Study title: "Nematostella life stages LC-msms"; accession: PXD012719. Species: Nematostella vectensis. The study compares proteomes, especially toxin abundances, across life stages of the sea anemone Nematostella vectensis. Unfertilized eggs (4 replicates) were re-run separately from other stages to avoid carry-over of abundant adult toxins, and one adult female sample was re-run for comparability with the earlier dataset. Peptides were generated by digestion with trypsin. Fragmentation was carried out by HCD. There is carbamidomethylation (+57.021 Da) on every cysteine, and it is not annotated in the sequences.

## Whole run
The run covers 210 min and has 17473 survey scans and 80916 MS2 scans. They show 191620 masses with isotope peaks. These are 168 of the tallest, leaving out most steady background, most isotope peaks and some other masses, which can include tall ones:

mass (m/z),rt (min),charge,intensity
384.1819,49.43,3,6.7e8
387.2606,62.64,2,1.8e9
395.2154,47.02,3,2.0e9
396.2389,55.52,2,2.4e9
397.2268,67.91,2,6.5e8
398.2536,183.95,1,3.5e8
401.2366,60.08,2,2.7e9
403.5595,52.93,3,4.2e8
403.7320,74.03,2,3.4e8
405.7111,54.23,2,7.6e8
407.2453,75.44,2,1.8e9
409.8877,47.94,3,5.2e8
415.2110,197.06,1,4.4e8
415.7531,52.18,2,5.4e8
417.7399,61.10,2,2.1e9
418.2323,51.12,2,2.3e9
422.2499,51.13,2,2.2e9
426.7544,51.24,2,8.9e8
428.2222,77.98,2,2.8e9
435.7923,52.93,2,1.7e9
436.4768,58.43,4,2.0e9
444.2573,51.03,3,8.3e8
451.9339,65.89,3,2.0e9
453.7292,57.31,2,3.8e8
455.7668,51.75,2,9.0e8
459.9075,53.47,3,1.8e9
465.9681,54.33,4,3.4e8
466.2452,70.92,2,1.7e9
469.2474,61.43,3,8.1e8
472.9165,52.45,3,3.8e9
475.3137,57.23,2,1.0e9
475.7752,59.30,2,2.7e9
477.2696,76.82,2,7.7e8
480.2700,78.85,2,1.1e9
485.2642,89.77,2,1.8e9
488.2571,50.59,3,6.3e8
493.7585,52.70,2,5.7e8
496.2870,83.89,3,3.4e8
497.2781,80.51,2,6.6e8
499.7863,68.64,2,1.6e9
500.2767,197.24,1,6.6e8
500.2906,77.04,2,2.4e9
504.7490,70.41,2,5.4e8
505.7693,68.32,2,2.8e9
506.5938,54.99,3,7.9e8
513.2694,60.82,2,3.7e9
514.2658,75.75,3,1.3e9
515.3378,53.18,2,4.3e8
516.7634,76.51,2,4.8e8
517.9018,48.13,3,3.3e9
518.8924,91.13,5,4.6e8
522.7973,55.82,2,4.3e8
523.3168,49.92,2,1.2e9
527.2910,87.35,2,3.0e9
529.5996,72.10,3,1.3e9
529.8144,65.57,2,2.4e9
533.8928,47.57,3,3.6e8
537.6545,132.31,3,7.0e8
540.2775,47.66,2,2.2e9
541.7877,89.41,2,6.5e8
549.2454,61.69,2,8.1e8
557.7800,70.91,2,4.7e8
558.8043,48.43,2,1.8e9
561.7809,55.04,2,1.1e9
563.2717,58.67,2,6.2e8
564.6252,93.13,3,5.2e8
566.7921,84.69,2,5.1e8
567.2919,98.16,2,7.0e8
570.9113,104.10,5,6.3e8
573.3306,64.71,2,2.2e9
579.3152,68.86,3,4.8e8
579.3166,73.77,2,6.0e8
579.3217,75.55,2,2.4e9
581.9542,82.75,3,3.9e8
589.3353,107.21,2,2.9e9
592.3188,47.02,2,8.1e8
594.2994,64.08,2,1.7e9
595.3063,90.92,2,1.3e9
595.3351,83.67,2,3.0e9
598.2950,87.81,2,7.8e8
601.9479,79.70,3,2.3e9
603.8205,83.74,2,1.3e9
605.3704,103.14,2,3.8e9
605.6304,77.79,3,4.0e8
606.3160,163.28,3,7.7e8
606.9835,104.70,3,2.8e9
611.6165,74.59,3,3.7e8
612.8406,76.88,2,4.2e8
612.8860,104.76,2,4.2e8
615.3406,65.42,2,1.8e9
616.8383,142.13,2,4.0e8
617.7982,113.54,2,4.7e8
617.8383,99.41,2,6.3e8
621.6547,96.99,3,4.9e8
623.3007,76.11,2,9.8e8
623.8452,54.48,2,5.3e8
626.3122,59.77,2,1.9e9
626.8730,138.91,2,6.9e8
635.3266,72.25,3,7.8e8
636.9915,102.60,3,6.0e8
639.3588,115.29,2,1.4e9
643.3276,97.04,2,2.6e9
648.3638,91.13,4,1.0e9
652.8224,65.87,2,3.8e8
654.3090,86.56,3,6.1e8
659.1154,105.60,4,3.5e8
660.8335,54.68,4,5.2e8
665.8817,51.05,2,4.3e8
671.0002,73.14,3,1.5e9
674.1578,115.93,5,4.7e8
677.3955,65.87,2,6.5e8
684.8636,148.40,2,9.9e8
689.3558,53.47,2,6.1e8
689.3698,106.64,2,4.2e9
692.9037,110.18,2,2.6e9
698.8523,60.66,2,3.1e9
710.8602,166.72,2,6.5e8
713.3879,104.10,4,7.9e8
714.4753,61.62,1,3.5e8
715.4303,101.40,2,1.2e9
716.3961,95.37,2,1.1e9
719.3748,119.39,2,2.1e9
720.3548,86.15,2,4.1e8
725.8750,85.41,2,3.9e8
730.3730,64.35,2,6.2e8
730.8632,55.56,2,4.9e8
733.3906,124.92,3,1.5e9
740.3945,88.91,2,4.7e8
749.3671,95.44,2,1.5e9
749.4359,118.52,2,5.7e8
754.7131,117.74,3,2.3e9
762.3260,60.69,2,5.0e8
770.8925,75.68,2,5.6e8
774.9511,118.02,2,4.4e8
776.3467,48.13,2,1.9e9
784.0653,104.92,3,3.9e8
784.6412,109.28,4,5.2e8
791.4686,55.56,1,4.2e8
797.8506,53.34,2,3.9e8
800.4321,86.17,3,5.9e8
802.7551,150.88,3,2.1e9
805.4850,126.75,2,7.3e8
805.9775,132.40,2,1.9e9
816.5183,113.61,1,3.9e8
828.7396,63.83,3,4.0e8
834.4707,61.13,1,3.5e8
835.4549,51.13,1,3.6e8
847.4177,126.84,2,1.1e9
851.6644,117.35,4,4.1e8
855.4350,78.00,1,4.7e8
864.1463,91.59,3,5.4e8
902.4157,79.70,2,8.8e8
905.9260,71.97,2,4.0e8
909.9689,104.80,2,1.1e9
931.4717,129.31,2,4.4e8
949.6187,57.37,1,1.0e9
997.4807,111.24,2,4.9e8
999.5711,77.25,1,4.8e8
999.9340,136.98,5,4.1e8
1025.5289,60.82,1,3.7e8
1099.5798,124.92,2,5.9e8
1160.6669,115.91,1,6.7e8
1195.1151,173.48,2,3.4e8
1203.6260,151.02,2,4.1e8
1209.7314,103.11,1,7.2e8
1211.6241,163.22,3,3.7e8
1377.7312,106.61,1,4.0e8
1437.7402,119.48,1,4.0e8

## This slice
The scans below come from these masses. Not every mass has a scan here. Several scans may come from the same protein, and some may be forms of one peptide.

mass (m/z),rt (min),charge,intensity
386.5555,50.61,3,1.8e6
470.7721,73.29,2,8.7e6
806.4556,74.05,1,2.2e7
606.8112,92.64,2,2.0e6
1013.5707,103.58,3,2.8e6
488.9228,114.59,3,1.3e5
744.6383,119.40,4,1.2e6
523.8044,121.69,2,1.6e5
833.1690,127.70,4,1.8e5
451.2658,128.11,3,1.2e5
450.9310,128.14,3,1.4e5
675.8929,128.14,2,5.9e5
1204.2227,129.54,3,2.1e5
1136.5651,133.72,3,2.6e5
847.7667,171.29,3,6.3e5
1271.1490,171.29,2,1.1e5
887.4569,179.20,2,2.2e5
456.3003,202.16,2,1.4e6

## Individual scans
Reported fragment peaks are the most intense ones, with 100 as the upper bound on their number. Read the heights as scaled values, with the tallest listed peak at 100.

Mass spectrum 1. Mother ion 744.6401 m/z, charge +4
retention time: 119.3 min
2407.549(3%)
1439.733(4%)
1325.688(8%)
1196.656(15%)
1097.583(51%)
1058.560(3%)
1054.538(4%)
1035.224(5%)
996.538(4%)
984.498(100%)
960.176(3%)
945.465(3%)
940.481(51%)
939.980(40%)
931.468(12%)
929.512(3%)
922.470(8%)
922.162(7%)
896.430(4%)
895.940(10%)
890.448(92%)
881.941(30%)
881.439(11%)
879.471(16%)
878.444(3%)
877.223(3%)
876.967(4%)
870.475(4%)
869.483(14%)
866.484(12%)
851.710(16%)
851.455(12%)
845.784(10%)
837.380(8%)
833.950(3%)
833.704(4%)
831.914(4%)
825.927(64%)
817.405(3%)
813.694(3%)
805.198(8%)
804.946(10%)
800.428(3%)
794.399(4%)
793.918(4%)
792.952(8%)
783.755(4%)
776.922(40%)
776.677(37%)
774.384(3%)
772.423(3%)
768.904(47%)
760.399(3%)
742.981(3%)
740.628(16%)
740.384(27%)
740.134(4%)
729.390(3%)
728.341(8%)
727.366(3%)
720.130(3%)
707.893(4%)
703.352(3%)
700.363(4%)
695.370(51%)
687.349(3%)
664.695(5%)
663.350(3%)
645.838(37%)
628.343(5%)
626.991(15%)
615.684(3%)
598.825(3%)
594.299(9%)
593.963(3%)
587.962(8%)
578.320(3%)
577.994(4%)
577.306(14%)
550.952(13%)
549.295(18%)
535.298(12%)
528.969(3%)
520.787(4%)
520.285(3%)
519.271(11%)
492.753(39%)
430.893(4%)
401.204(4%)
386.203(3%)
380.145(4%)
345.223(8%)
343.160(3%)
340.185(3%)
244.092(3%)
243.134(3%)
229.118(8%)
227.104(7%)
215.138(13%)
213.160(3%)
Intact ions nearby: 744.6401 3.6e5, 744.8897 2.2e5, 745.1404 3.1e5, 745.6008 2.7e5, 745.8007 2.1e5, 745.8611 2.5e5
Assigned peaks:
mz,ion
345.22,y(3) +GIR
729.39,y(7)
520.29,y(10)++ +GPR
577.31,y(11)++ +N
645.84,y(12)++ +H
430.89,y(12)+++
695.37,y(13)++ +V
768.90,y(14)++ +F
825.93,y(15)++ +N
550.95,y(15)+++
890.45,y(16)++ +E
593.96,y(16)+++
939.98,y(17)++ +V
626.99,y(17)+++
213.16,b(2) +VL
984.50,b(8)
492.75,b(8)++
1097.58,b(9) +I
549.30,b(9)++
1196.66,b(10) +V
598.83,b(10)++
1325.69,b(11) +E
663.35,b(11)++
1439.73,b(12) +N
760.40,y(14)-NH3++
817.41,y(15)-NH3++
881.44,y(16)-H2O++
881.94,y(16)-NH3++
931.47,y(17)-NH3++
851.46,b(7)-H2O
740.13,p-H2O++++
740.38,p-NH3++++
215.14,int. EL-CO
229.12,int. DI
243.13,int. EL
244.09,int. EN
343.16,int. VEN
940.48,y(17)++ isotope
Proposed peptide: VLREELEDIVENFVHNGPRPASEGIR
Conf.: 99%
Source protein: Class II aldolase/adducin N-terminal domain-containing protein (NEMVEDRAFT_v1g99928, A7S0I1)

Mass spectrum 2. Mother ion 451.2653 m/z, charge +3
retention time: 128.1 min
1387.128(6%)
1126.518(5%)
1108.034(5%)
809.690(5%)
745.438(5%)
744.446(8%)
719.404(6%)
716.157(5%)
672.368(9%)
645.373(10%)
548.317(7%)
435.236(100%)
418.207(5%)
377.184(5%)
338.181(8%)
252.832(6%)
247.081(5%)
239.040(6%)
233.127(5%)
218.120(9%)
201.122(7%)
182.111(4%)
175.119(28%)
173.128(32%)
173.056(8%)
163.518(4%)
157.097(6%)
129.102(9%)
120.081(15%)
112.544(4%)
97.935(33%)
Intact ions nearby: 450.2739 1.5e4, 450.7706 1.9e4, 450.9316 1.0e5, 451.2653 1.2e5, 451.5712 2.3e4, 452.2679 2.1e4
Assigned peaks:
mz,ion
175.12,y(1) +R
338.18,y(2) +Y
435.24,y(3) +P
218.12,y(3)++
548.32,y(4) +I
201.12,b(2) +SL
418.21,y(3)-NH3
672.37,b(7)-H2O
173.13,a(2)
377.18,int. TFAG
120.08,Imm-F
Proposed peptide: SLLTFAGLIPYR picked at isotope +1
Conf.: 90%
Source protein: Nuclear pore protein (NEMVEDRAFT_v1g242660, A7S3U8)

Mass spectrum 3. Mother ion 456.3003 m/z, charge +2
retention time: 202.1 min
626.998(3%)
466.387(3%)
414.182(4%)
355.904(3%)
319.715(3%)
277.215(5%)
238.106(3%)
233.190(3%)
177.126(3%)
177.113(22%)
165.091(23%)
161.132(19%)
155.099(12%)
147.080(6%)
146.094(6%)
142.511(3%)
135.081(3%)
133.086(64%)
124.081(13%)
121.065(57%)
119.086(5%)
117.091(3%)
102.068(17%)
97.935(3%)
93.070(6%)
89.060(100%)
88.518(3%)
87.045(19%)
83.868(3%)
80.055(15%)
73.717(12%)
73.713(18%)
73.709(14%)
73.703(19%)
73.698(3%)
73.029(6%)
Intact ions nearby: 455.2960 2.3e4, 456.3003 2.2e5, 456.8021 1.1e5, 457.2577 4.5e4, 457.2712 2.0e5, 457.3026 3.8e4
Assigned peaks: no ion series assigned
Proposed peptide: no reliable match

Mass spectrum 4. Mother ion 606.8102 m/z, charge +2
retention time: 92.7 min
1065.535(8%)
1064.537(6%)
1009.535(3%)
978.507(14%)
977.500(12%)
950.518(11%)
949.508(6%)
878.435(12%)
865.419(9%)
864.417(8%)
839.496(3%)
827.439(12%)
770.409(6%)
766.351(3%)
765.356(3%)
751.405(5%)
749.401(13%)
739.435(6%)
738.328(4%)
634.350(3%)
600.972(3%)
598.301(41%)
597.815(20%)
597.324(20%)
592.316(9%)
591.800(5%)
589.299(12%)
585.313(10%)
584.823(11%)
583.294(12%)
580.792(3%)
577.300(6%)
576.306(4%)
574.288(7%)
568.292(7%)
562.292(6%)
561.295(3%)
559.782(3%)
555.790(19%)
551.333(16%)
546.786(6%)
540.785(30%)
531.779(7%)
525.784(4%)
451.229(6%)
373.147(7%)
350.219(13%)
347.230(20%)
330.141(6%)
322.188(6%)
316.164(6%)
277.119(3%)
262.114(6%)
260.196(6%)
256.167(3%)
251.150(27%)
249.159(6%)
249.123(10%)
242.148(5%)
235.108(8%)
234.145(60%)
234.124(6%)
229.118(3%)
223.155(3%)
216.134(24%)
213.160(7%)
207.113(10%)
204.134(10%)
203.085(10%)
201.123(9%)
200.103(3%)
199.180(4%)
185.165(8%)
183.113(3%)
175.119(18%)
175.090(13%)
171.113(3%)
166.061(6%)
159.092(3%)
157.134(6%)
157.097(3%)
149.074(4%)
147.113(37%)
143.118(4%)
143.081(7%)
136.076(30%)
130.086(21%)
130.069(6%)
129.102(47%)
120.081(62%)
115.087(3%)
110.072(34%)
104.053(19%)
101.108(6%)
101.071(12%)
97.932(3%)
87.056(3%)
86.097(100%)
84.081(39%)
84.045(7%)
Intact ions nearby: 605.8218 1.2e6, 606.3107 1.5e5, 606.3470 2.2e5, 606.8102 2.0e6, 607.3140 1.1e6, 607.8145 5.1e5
Assigned peaks: no ion series assigned
Proposed peptide: no reliable match

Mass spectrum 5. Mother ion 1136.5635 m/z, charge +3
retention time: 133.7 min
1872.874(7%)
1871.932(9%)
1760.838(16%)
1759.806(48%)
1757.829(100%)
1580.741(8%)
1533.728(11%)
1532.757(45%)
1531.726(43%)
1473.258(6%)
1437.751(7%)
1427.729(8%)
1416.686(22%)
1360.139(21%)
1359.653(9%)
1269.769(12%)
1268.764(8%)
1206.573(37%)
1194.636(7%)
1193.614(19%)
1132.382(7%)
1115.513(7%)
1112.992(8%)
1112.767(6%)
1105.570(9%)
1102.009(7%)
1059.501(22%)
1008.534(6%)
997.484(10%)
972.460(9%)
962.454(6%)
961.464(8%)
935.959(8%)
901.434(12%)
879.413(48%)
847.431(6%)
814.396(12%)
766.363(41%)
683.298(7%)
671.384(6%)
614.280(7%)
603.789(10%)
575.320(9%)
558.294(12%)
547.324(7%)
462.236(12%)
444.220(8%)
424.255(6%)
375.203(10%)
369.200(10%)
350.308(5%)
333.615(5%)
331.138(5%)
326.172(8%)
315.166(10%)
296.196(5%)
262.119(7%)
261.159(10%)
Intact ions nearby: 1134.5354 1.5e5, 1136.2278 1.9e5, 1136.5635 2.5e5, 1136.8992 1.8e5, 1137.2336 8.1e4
Assigned peaks:
mz,ion
369.20,y(3) +HGR
614.28,y(5) +NM
814.40,y(7) +SL
901.43,y(8) +S
972.46,y(9) +A
1059.50,y(10) +S
1206.57,y(11) +F
603.79,y(11)++
1531.73,y(14) +PEV
766.36,y(14)++
1757.83,y(16) +PE
879.41,y(16)++
935.96,y(17)++ +L
1360.14,y(25)++
1416.69,y(26)++ +L
261.16,b(2) +IF
375.20,b(3) +N
462.24,b(4) +S
575.32,b(5) +L
444.22,b(4)-H2O
558.29,b(5)-NH3
671.38,b(6)-NH3
547.32,a(5)
262.12,int. FN
315.17,int. NSL
326.17,int. PEV
Proposed peptide: IFNSLLGAQ(deam)ESVEFLPEPEVFSASSLNMHGR picked at isotope +1
Conf.: 80%
Other candidates: IFNSLLGAQESVEFLPEPEVFSASSLNMHGR picked at isotope +2 (prob. 10%)
Source protein: Nuclear pore protein (NEMVEDRAFT_v1g242660, A7S3U8)

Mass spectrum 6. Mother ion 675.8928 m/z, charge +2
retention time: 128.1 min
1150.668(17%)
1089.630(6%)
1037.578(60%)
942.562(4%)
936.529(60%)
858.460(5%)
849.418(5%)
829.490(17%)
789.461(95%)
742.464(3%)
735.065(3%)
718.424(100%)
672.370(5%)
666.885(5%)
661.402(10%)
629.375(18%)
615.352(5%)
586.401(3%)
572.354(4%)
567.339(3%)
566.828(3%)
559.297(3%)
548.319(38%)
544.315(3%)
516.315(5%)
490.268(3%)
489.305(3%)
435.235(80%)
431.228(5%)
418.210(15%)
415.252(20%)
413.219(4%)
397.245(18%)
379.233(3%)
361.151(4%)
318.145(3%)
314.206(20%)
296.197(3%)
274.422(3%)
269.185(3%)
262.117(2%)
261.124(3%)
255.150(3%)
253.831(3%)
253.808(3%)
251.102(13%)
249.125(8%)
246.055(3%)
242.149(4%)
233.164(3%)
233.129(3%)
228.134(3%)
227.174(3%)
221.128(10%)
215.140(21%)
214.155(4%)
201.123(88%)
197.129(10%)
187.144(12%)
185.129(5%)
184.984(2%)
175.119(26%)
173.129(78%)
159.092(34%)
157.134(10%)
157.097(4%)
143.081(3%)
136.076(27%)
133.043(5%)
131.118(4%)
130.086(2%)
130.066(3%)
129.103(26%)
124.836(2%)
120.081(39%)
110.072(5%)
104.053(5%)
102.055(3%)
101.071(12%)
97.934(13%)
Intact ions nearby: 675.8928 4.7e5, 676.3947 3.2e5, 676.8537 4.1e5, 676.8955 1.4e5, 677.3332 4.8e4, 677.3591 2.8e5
Assigned peaks:
mz,ion
175.12,y(1) +R
435.24,y(3) +PY
548.32,y(4) +I
661.40,y(5) +L
718.42,y(6) +G
789.46,y(7) +A
936.53,y(8) +F
1037.58,y(9) +T
1150.67,y(10) +L
201.12,b(2) +SL
314.21,b(3) +L
415.25,b(4) +T
418.21,y(3)-NH3
566.83,y(10)-H2O++
296.20,b(3)-H2O
397.25,b(4)-H2O
544.32,b(5)-H2O
615.35,b(6)-H2O
672.37,b(7)-H2O
173.13,a(2)
666.89,p-H2O++
187.14,int. LT-CO
197.13,int. LT-H2O
215.14,int. LT
221.13,int. TF-CO
227.17,int. LL
233.13,int. PY-CO
242.15,int. AGL
249.13,int. TF
261.12,int. PY
120.08,Imm-F
136.08,Imm-Y
Proposed peptide: SLLTFAGLIPYR
Conf.: 99%
Source protein: Nuclear pore protein (NEMVEDRAFT_v1g242660, A7S3U8)

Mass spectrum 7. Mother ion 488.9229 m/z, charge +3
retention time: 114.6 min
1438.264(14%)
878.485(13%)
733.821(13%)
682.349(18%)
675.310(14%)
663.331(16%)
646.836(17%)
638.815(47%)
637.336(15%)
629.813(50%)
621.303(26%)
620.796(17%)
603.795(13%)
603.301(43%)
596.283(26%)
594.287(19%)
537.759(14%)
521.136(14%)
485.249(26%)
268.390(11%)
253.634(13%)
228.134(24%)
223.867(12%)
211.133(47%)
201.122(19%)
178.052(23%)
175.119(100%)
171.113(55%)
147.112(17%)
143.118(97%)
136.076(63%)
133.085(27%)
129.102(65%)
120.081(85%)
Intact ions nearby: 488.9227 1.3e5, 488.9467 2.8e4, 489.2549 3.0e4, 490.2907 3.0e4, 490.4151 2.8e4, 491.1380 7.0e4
Assigned peaks: no ion series assigned
Proposed peptide: no reliable match

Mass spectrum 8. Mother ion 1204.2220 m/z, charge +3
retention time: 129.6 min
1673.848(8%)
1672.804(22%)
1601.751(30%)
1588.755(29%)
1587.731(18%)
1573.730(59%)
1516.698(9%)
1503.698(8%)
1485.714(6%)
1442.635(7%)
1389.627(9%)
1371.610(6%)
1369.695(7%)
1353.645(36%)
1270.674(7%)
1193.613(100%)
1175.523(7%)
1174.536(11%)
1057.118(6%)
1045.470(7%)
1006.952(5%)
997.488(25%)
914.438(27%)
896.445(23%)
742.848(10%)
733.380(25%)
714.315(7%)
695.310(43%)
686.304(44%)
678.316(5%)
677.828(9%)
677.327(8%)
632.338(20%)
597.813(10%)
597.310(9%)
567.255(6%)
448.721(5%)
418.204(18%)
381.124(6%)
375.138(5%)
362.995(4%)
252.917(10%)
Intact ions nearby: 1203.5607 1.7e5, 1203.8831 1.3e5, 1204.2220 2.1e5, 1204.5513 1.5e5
Assigned peaks: no ion series assigned
Proposed peptide: no peptide assigned

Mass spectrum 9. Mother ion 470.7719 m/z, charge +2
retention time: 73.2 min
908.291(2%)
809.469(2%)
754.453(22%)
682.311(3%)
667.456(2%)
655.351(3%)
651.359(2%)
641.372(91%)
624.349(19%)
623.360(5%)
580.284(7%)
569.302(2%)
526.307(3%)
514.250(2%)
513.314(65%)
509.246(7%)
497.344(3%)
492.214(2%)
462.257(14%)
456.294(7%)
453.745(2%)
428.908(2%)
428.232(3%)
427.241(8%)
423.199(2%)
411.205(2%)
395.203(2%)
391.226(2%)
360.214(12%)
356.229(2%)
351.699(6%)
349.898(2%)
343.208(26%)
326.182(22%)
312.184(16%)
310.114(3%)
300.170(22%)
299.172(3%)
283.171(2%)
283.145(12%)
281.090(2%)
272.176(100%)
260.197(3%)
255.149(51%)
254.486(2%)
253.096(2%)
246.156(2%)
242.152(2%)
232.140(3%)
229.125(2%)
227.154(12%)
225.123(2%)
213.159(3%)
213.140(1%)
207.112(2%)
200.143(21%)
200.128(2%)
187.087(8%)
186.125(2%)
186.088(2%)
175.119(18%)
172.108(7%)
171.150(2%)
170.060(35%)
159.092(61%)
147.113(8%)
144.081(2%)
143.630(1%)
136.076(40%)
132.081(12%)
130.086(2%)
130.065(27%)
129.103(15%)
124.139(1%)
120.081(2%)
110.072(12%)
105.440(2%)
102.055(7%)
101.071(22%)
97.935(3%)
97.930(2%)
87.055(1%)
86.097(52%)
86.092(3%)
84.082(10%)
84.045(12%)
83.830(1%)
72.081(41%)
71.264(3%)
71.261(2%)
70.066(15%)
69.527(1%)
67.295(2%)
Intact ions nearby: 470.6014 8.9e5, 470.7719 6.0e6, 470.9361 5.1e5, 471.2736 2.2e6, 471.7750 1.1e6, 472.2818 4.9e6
Assigned peaks:
mz,ion
175.12,y(1) +R
246.16,y(2) +A
343.21,y(3) +P
456.29,y(4) +L
513.31,y(5) +G
641.37,y(6) +Q
754.45,y(7) +L
300.17,b(2) +WL
428.23,b(3) +Q
326.18,y(3)-NH3
624.35,y(6)-NH3
411.21,b(3)-NH3
272.18,a(2)
462.26,p-NH3++
186.09,int. QG
242.15,int. LQ
299.17,int. LQG
70.07,Imm-P
84.05,Imm-Q-NH3
86.10,Imm-L/I
101.07,Imm-Q
159.09,Imm-W
Proposed peptide: WLQGLPAR
Conf.: 99%
Source protein: NIPSNAP domain-containing protein (NEMVEDRAFT_v1g186249, A7S6D8)

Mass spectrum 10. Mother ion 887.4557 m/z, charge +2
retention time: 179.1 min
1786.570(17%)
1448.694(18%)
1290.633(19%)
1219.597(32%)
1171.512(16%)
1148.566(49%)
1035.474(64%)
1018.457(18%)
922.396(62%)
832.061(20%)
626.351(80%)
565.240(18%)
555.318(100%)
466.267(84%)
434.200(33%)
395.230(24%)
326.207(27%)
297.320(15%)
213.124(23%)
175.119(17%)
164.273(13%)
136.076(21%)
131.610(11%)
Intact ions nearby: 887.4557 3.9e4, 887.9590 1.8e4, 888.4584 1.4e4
Assigned peaks:
mz,ion
175.12,y(1) +R
434.20,y(4) +GSD
565.24,y(5) +M
922.40,y(8) +DEL
1035.47,y(9) +L
1148.57,y(10) +L
1219.60,y(11) +A
1290.63,y(12) +A
1448.69,y(14) +SA
213.12,b(2) +(ac)-AV
326.21,b(3) +L
555.32,b(6) +SAA
626.35,b(7) +A
1018.46,y(9)-NH3
395.23,b(4)-H2O
466.27,b(5)-H2O
Proposed peptide: (ac)-AVLSAAALLDELMGSDR
Conf.: 99%
Source protein: Luc7-like protein 3 (NEMVEDRAFT_v1g137810, A7SYE8)

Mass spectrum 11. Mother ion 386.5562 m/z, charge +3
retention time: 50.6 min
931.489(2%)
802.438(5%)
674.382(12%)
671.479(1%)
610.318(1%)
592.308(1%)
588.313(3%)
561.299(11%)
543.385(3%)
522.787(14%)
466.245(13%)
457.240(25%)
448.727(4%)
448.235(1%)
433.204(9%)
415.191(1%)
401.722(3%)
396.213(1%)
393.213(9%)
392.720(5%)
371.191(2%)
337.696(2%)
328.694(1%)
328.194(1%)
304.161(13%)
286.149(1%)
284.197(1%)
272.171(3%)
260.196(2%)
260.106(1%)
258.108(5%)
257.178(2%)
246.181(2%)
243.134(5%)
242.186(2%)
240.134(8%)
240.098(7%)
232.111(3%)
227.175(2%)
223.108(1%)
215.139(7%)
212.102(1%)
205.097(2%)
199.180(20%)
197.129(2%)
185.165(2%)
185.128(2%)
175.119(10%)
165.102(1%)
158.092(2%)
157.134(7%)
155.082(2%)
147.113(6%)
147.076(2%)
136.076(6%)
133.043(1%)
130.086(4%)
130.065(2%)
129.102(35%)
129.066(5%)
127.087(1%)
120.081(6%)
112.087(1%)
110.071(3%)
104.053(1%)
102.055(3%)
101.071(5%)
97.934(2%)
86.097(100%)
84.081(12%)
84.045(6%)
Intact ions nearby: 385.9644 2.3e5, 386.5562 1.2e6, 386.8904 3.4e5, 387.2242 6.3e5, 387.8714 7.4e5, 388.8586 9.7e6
Assigned peaks:
mz,ion
175.12,y(1) +R
304.16,y(2) +E
433.20,y(3) +E
561.30,y(4) +K
674.38,y(5) +L
337.70,y(5)++
802.44,y(6) +Q
401.72,y(6)++
931.49,y(7) +E
466.25,y(7)++
522.79,y(8)++ +I
227.18,b(2) +LI
158.09,y(1)-NH3
286.15,y(2)-H2O
415.19,y(3)-H2O
392.72,y(6)-H2O++
393.21,y(6)-NH3++
457.24,y(7)-H2O++
199.18,a(2)
215.14,int. IE-CO
240.10,int. EQ-H2O
242.19,int. LK
243.13,int. IE
258.11,int. EQ
371.19,int. IEQ
84.05,Imm-E-H2O
84.08,Imm-K-NH3
86.10,Imm-L/I
101.07,Imm-Q
102.06,Imm-E
112.09,Imm-R-NH3
Proposed peptide: LIEQLKEER
Conf.: 99%
Source protein: Luc7-like protein 3 (NEMVEDRAFT_v1g137810, A7SYE8)

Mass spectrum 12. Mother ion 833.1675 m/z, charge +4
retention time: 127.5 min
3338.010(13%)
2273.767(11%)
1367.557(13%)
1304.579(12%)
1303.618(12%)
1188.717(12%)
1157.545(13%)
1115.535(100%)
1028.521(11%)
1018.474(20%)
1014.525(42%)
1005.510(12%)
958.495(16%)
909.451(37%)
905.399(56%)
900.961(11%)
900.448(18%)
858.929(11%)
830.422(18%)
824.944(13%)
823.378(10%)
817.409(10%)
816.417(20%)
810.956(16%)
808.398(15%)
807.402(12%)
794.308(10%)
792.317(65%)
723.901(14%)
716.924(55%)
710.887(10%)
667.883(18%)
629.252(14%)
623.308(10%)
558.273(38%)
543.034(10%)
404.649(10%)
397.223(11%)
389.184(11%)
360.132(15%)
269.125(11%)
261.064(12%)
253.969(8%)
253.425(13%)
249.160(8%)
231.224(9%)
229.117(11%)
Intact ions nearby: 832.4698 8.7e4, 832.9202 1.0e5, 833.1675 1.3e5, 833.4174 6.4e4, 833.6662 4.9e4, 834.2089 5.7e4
Assigned peaks:
mz,ion
629.25,y(4)
792.32,y(5) +Y
905.40,y(6) +I
1018.47,y(7) +L
1115.54,y(8) +P
558.27,y(8)++
1157.55,y(19)++
830.42,b(16)++
858.93,b(17)++ +G
909.45,b(18)++ +T
1014.53,b(20)++ +PI
900.45,b(18)-H2O++
1005.51,b(20)-H2O++
229.12,int. DL
397.22,int. PIW
Proposed peptide: IKLPHGAQGLEDGDLDGTPIWPLIYYCMR picked at isotope +1
Conf.: 90%
Source protein: Nuclear pore protein (NEMVEDRAFT_v1g242660, A7S3U8)

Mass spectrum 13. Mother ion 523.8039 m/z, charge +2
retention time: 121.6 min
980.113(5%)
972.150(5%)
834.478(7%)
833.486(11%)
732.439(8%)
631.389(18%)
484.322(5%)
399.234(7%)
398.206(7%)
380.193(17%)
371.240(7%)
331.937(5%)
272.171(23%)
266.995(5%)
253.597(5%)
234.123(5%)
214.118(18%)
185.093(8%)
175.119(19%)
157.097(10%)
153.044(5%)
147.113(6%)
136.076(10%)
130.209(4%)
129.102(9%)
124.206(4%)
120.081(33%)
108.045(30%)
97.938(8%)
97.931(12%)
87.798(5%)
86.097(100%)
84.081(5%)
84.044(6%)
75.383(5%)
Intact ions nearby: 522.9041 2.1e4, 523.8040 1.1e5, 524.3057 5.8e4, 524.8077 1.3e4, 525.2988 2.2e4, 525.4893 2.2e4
Assigned peaks: no ion series assigned
Proposed peptide: unknown

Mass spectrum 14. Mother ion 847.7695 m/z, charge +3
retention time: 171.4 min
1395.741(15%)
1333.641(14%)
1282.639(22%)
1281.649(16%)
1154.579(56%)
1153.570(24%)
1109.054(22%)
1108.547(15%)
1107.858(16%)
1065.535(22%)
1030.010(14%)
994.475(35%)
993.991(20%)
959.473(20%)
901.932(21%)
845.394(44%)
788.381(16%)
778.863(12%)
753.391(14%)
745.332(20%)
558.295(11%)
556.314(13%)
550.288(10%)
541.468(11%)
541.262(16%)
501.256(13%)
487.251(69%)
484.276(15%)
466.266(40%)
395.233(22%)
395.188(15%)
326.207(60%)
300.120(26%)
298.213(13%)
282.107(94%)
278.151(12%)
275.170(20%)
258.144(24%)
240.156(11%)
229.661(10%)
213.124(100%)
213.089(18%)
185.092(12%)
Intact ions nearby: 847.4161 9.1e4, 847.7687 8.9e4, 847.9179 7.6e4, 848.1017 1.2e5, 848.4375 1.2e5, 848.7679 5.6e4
Assigned peaks:
mz,ion
275.17,y(2) +QK
487.25,y(4) +PD
845.39,y(15)++
901.93,y(16)++ +L
993.99,y(18)++ +AL
1108.55,y(21)++ +SAA
213.12,b(2) +(ac)-AV
326.21,b(3) +L
484.28,b(5) +SA
258.14,y(2)-NH3
541.26,y(5)-NH3
395.23,b(4)-H2O
466.27,b(5)-H2O
298.21,a(3)
185.09,int. PD-CO
213.09,int. PD
1109.05,y(21)++ isotope
Proposed peptide: (ac)-AVLSAAALLDELMGSDRDLAPDQK
Conf.: 90%
Source protein: Luc7-like protein 3 (NEMVEDRAFT_v1g137810, A7SYE8)

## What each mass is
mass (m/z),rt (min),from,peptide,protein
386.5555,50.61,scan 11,LIEQLKEER,Luc7-like protein 3 (A7SYE8)
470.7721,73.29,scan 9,WLQGLPAR,NIPSNAP domain-containing protein (A7S6D8)
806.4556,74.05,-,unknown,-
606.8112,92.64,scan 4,unknown,-
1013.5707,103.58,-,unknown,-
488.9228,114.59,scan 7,unknown,-
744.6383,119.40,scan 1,VLREELEDIVENFVHNGPRPASEGIR,Class II aldolase/adducin N-terminal domain-containing protein (A7S0I1)
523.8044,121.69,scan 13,unknown,-
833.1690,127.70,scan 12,IKLPHGAQGLEDGDLDGTPIWPLIYYCMR picked at isotope +1,Nuclear pore protein (A7S3U8)
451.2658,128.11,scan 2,SLLTFAGLIPYR picked at isotope +1,Nuclear pore protein (A7S3U8)
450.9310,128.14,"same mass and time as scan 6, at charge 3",SLLTFAGLIPYR,Nuclear pore protein (A7S3U8)
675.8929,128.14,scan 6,SLLTFAGLIPYR,Nuclear pore protein (A7S3U8)
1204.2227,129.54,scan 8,unknown,-
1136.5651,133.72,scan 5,IFNSLLGAQ(deam)ESVEFLPEPEVFSASSLNMHGR picked at isotope +1 (uncertain),Nuclear pore protein (A7S3U8)
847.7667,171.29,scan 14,(ac)-AVLSAAALLDELMGSDRDLAPDQK,Luc7-like protein 3 (A7SYE8)
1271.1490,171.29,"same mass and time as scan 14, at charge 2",(ac)-AVLSAAALLDELMGSDRDLAPDQK,Luc7-like protein 3 (A7SYE8)
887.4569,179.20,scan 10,(ac)-AVLSAAALLDELMGSDR,Luc7-like protein 3 (A7SYE8)
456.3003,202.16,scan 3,unknown,-

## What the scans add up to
- Scans 2, 5, 6 and 12: 3 peptides of Nuclear pore protein (NEMVEDRAFT_v1g242660, A7S3U8). These scans cover residues 141-171, 294-322 and 789-800 of its 817 residues.
- Scans 10, 11 and 14: 3 peptides of Luc7-like protein 3 (NEMVEDRAFT_v1g137810, A7SYE8). These scans cover residues 2-25 and 153-161 of its 233 residues.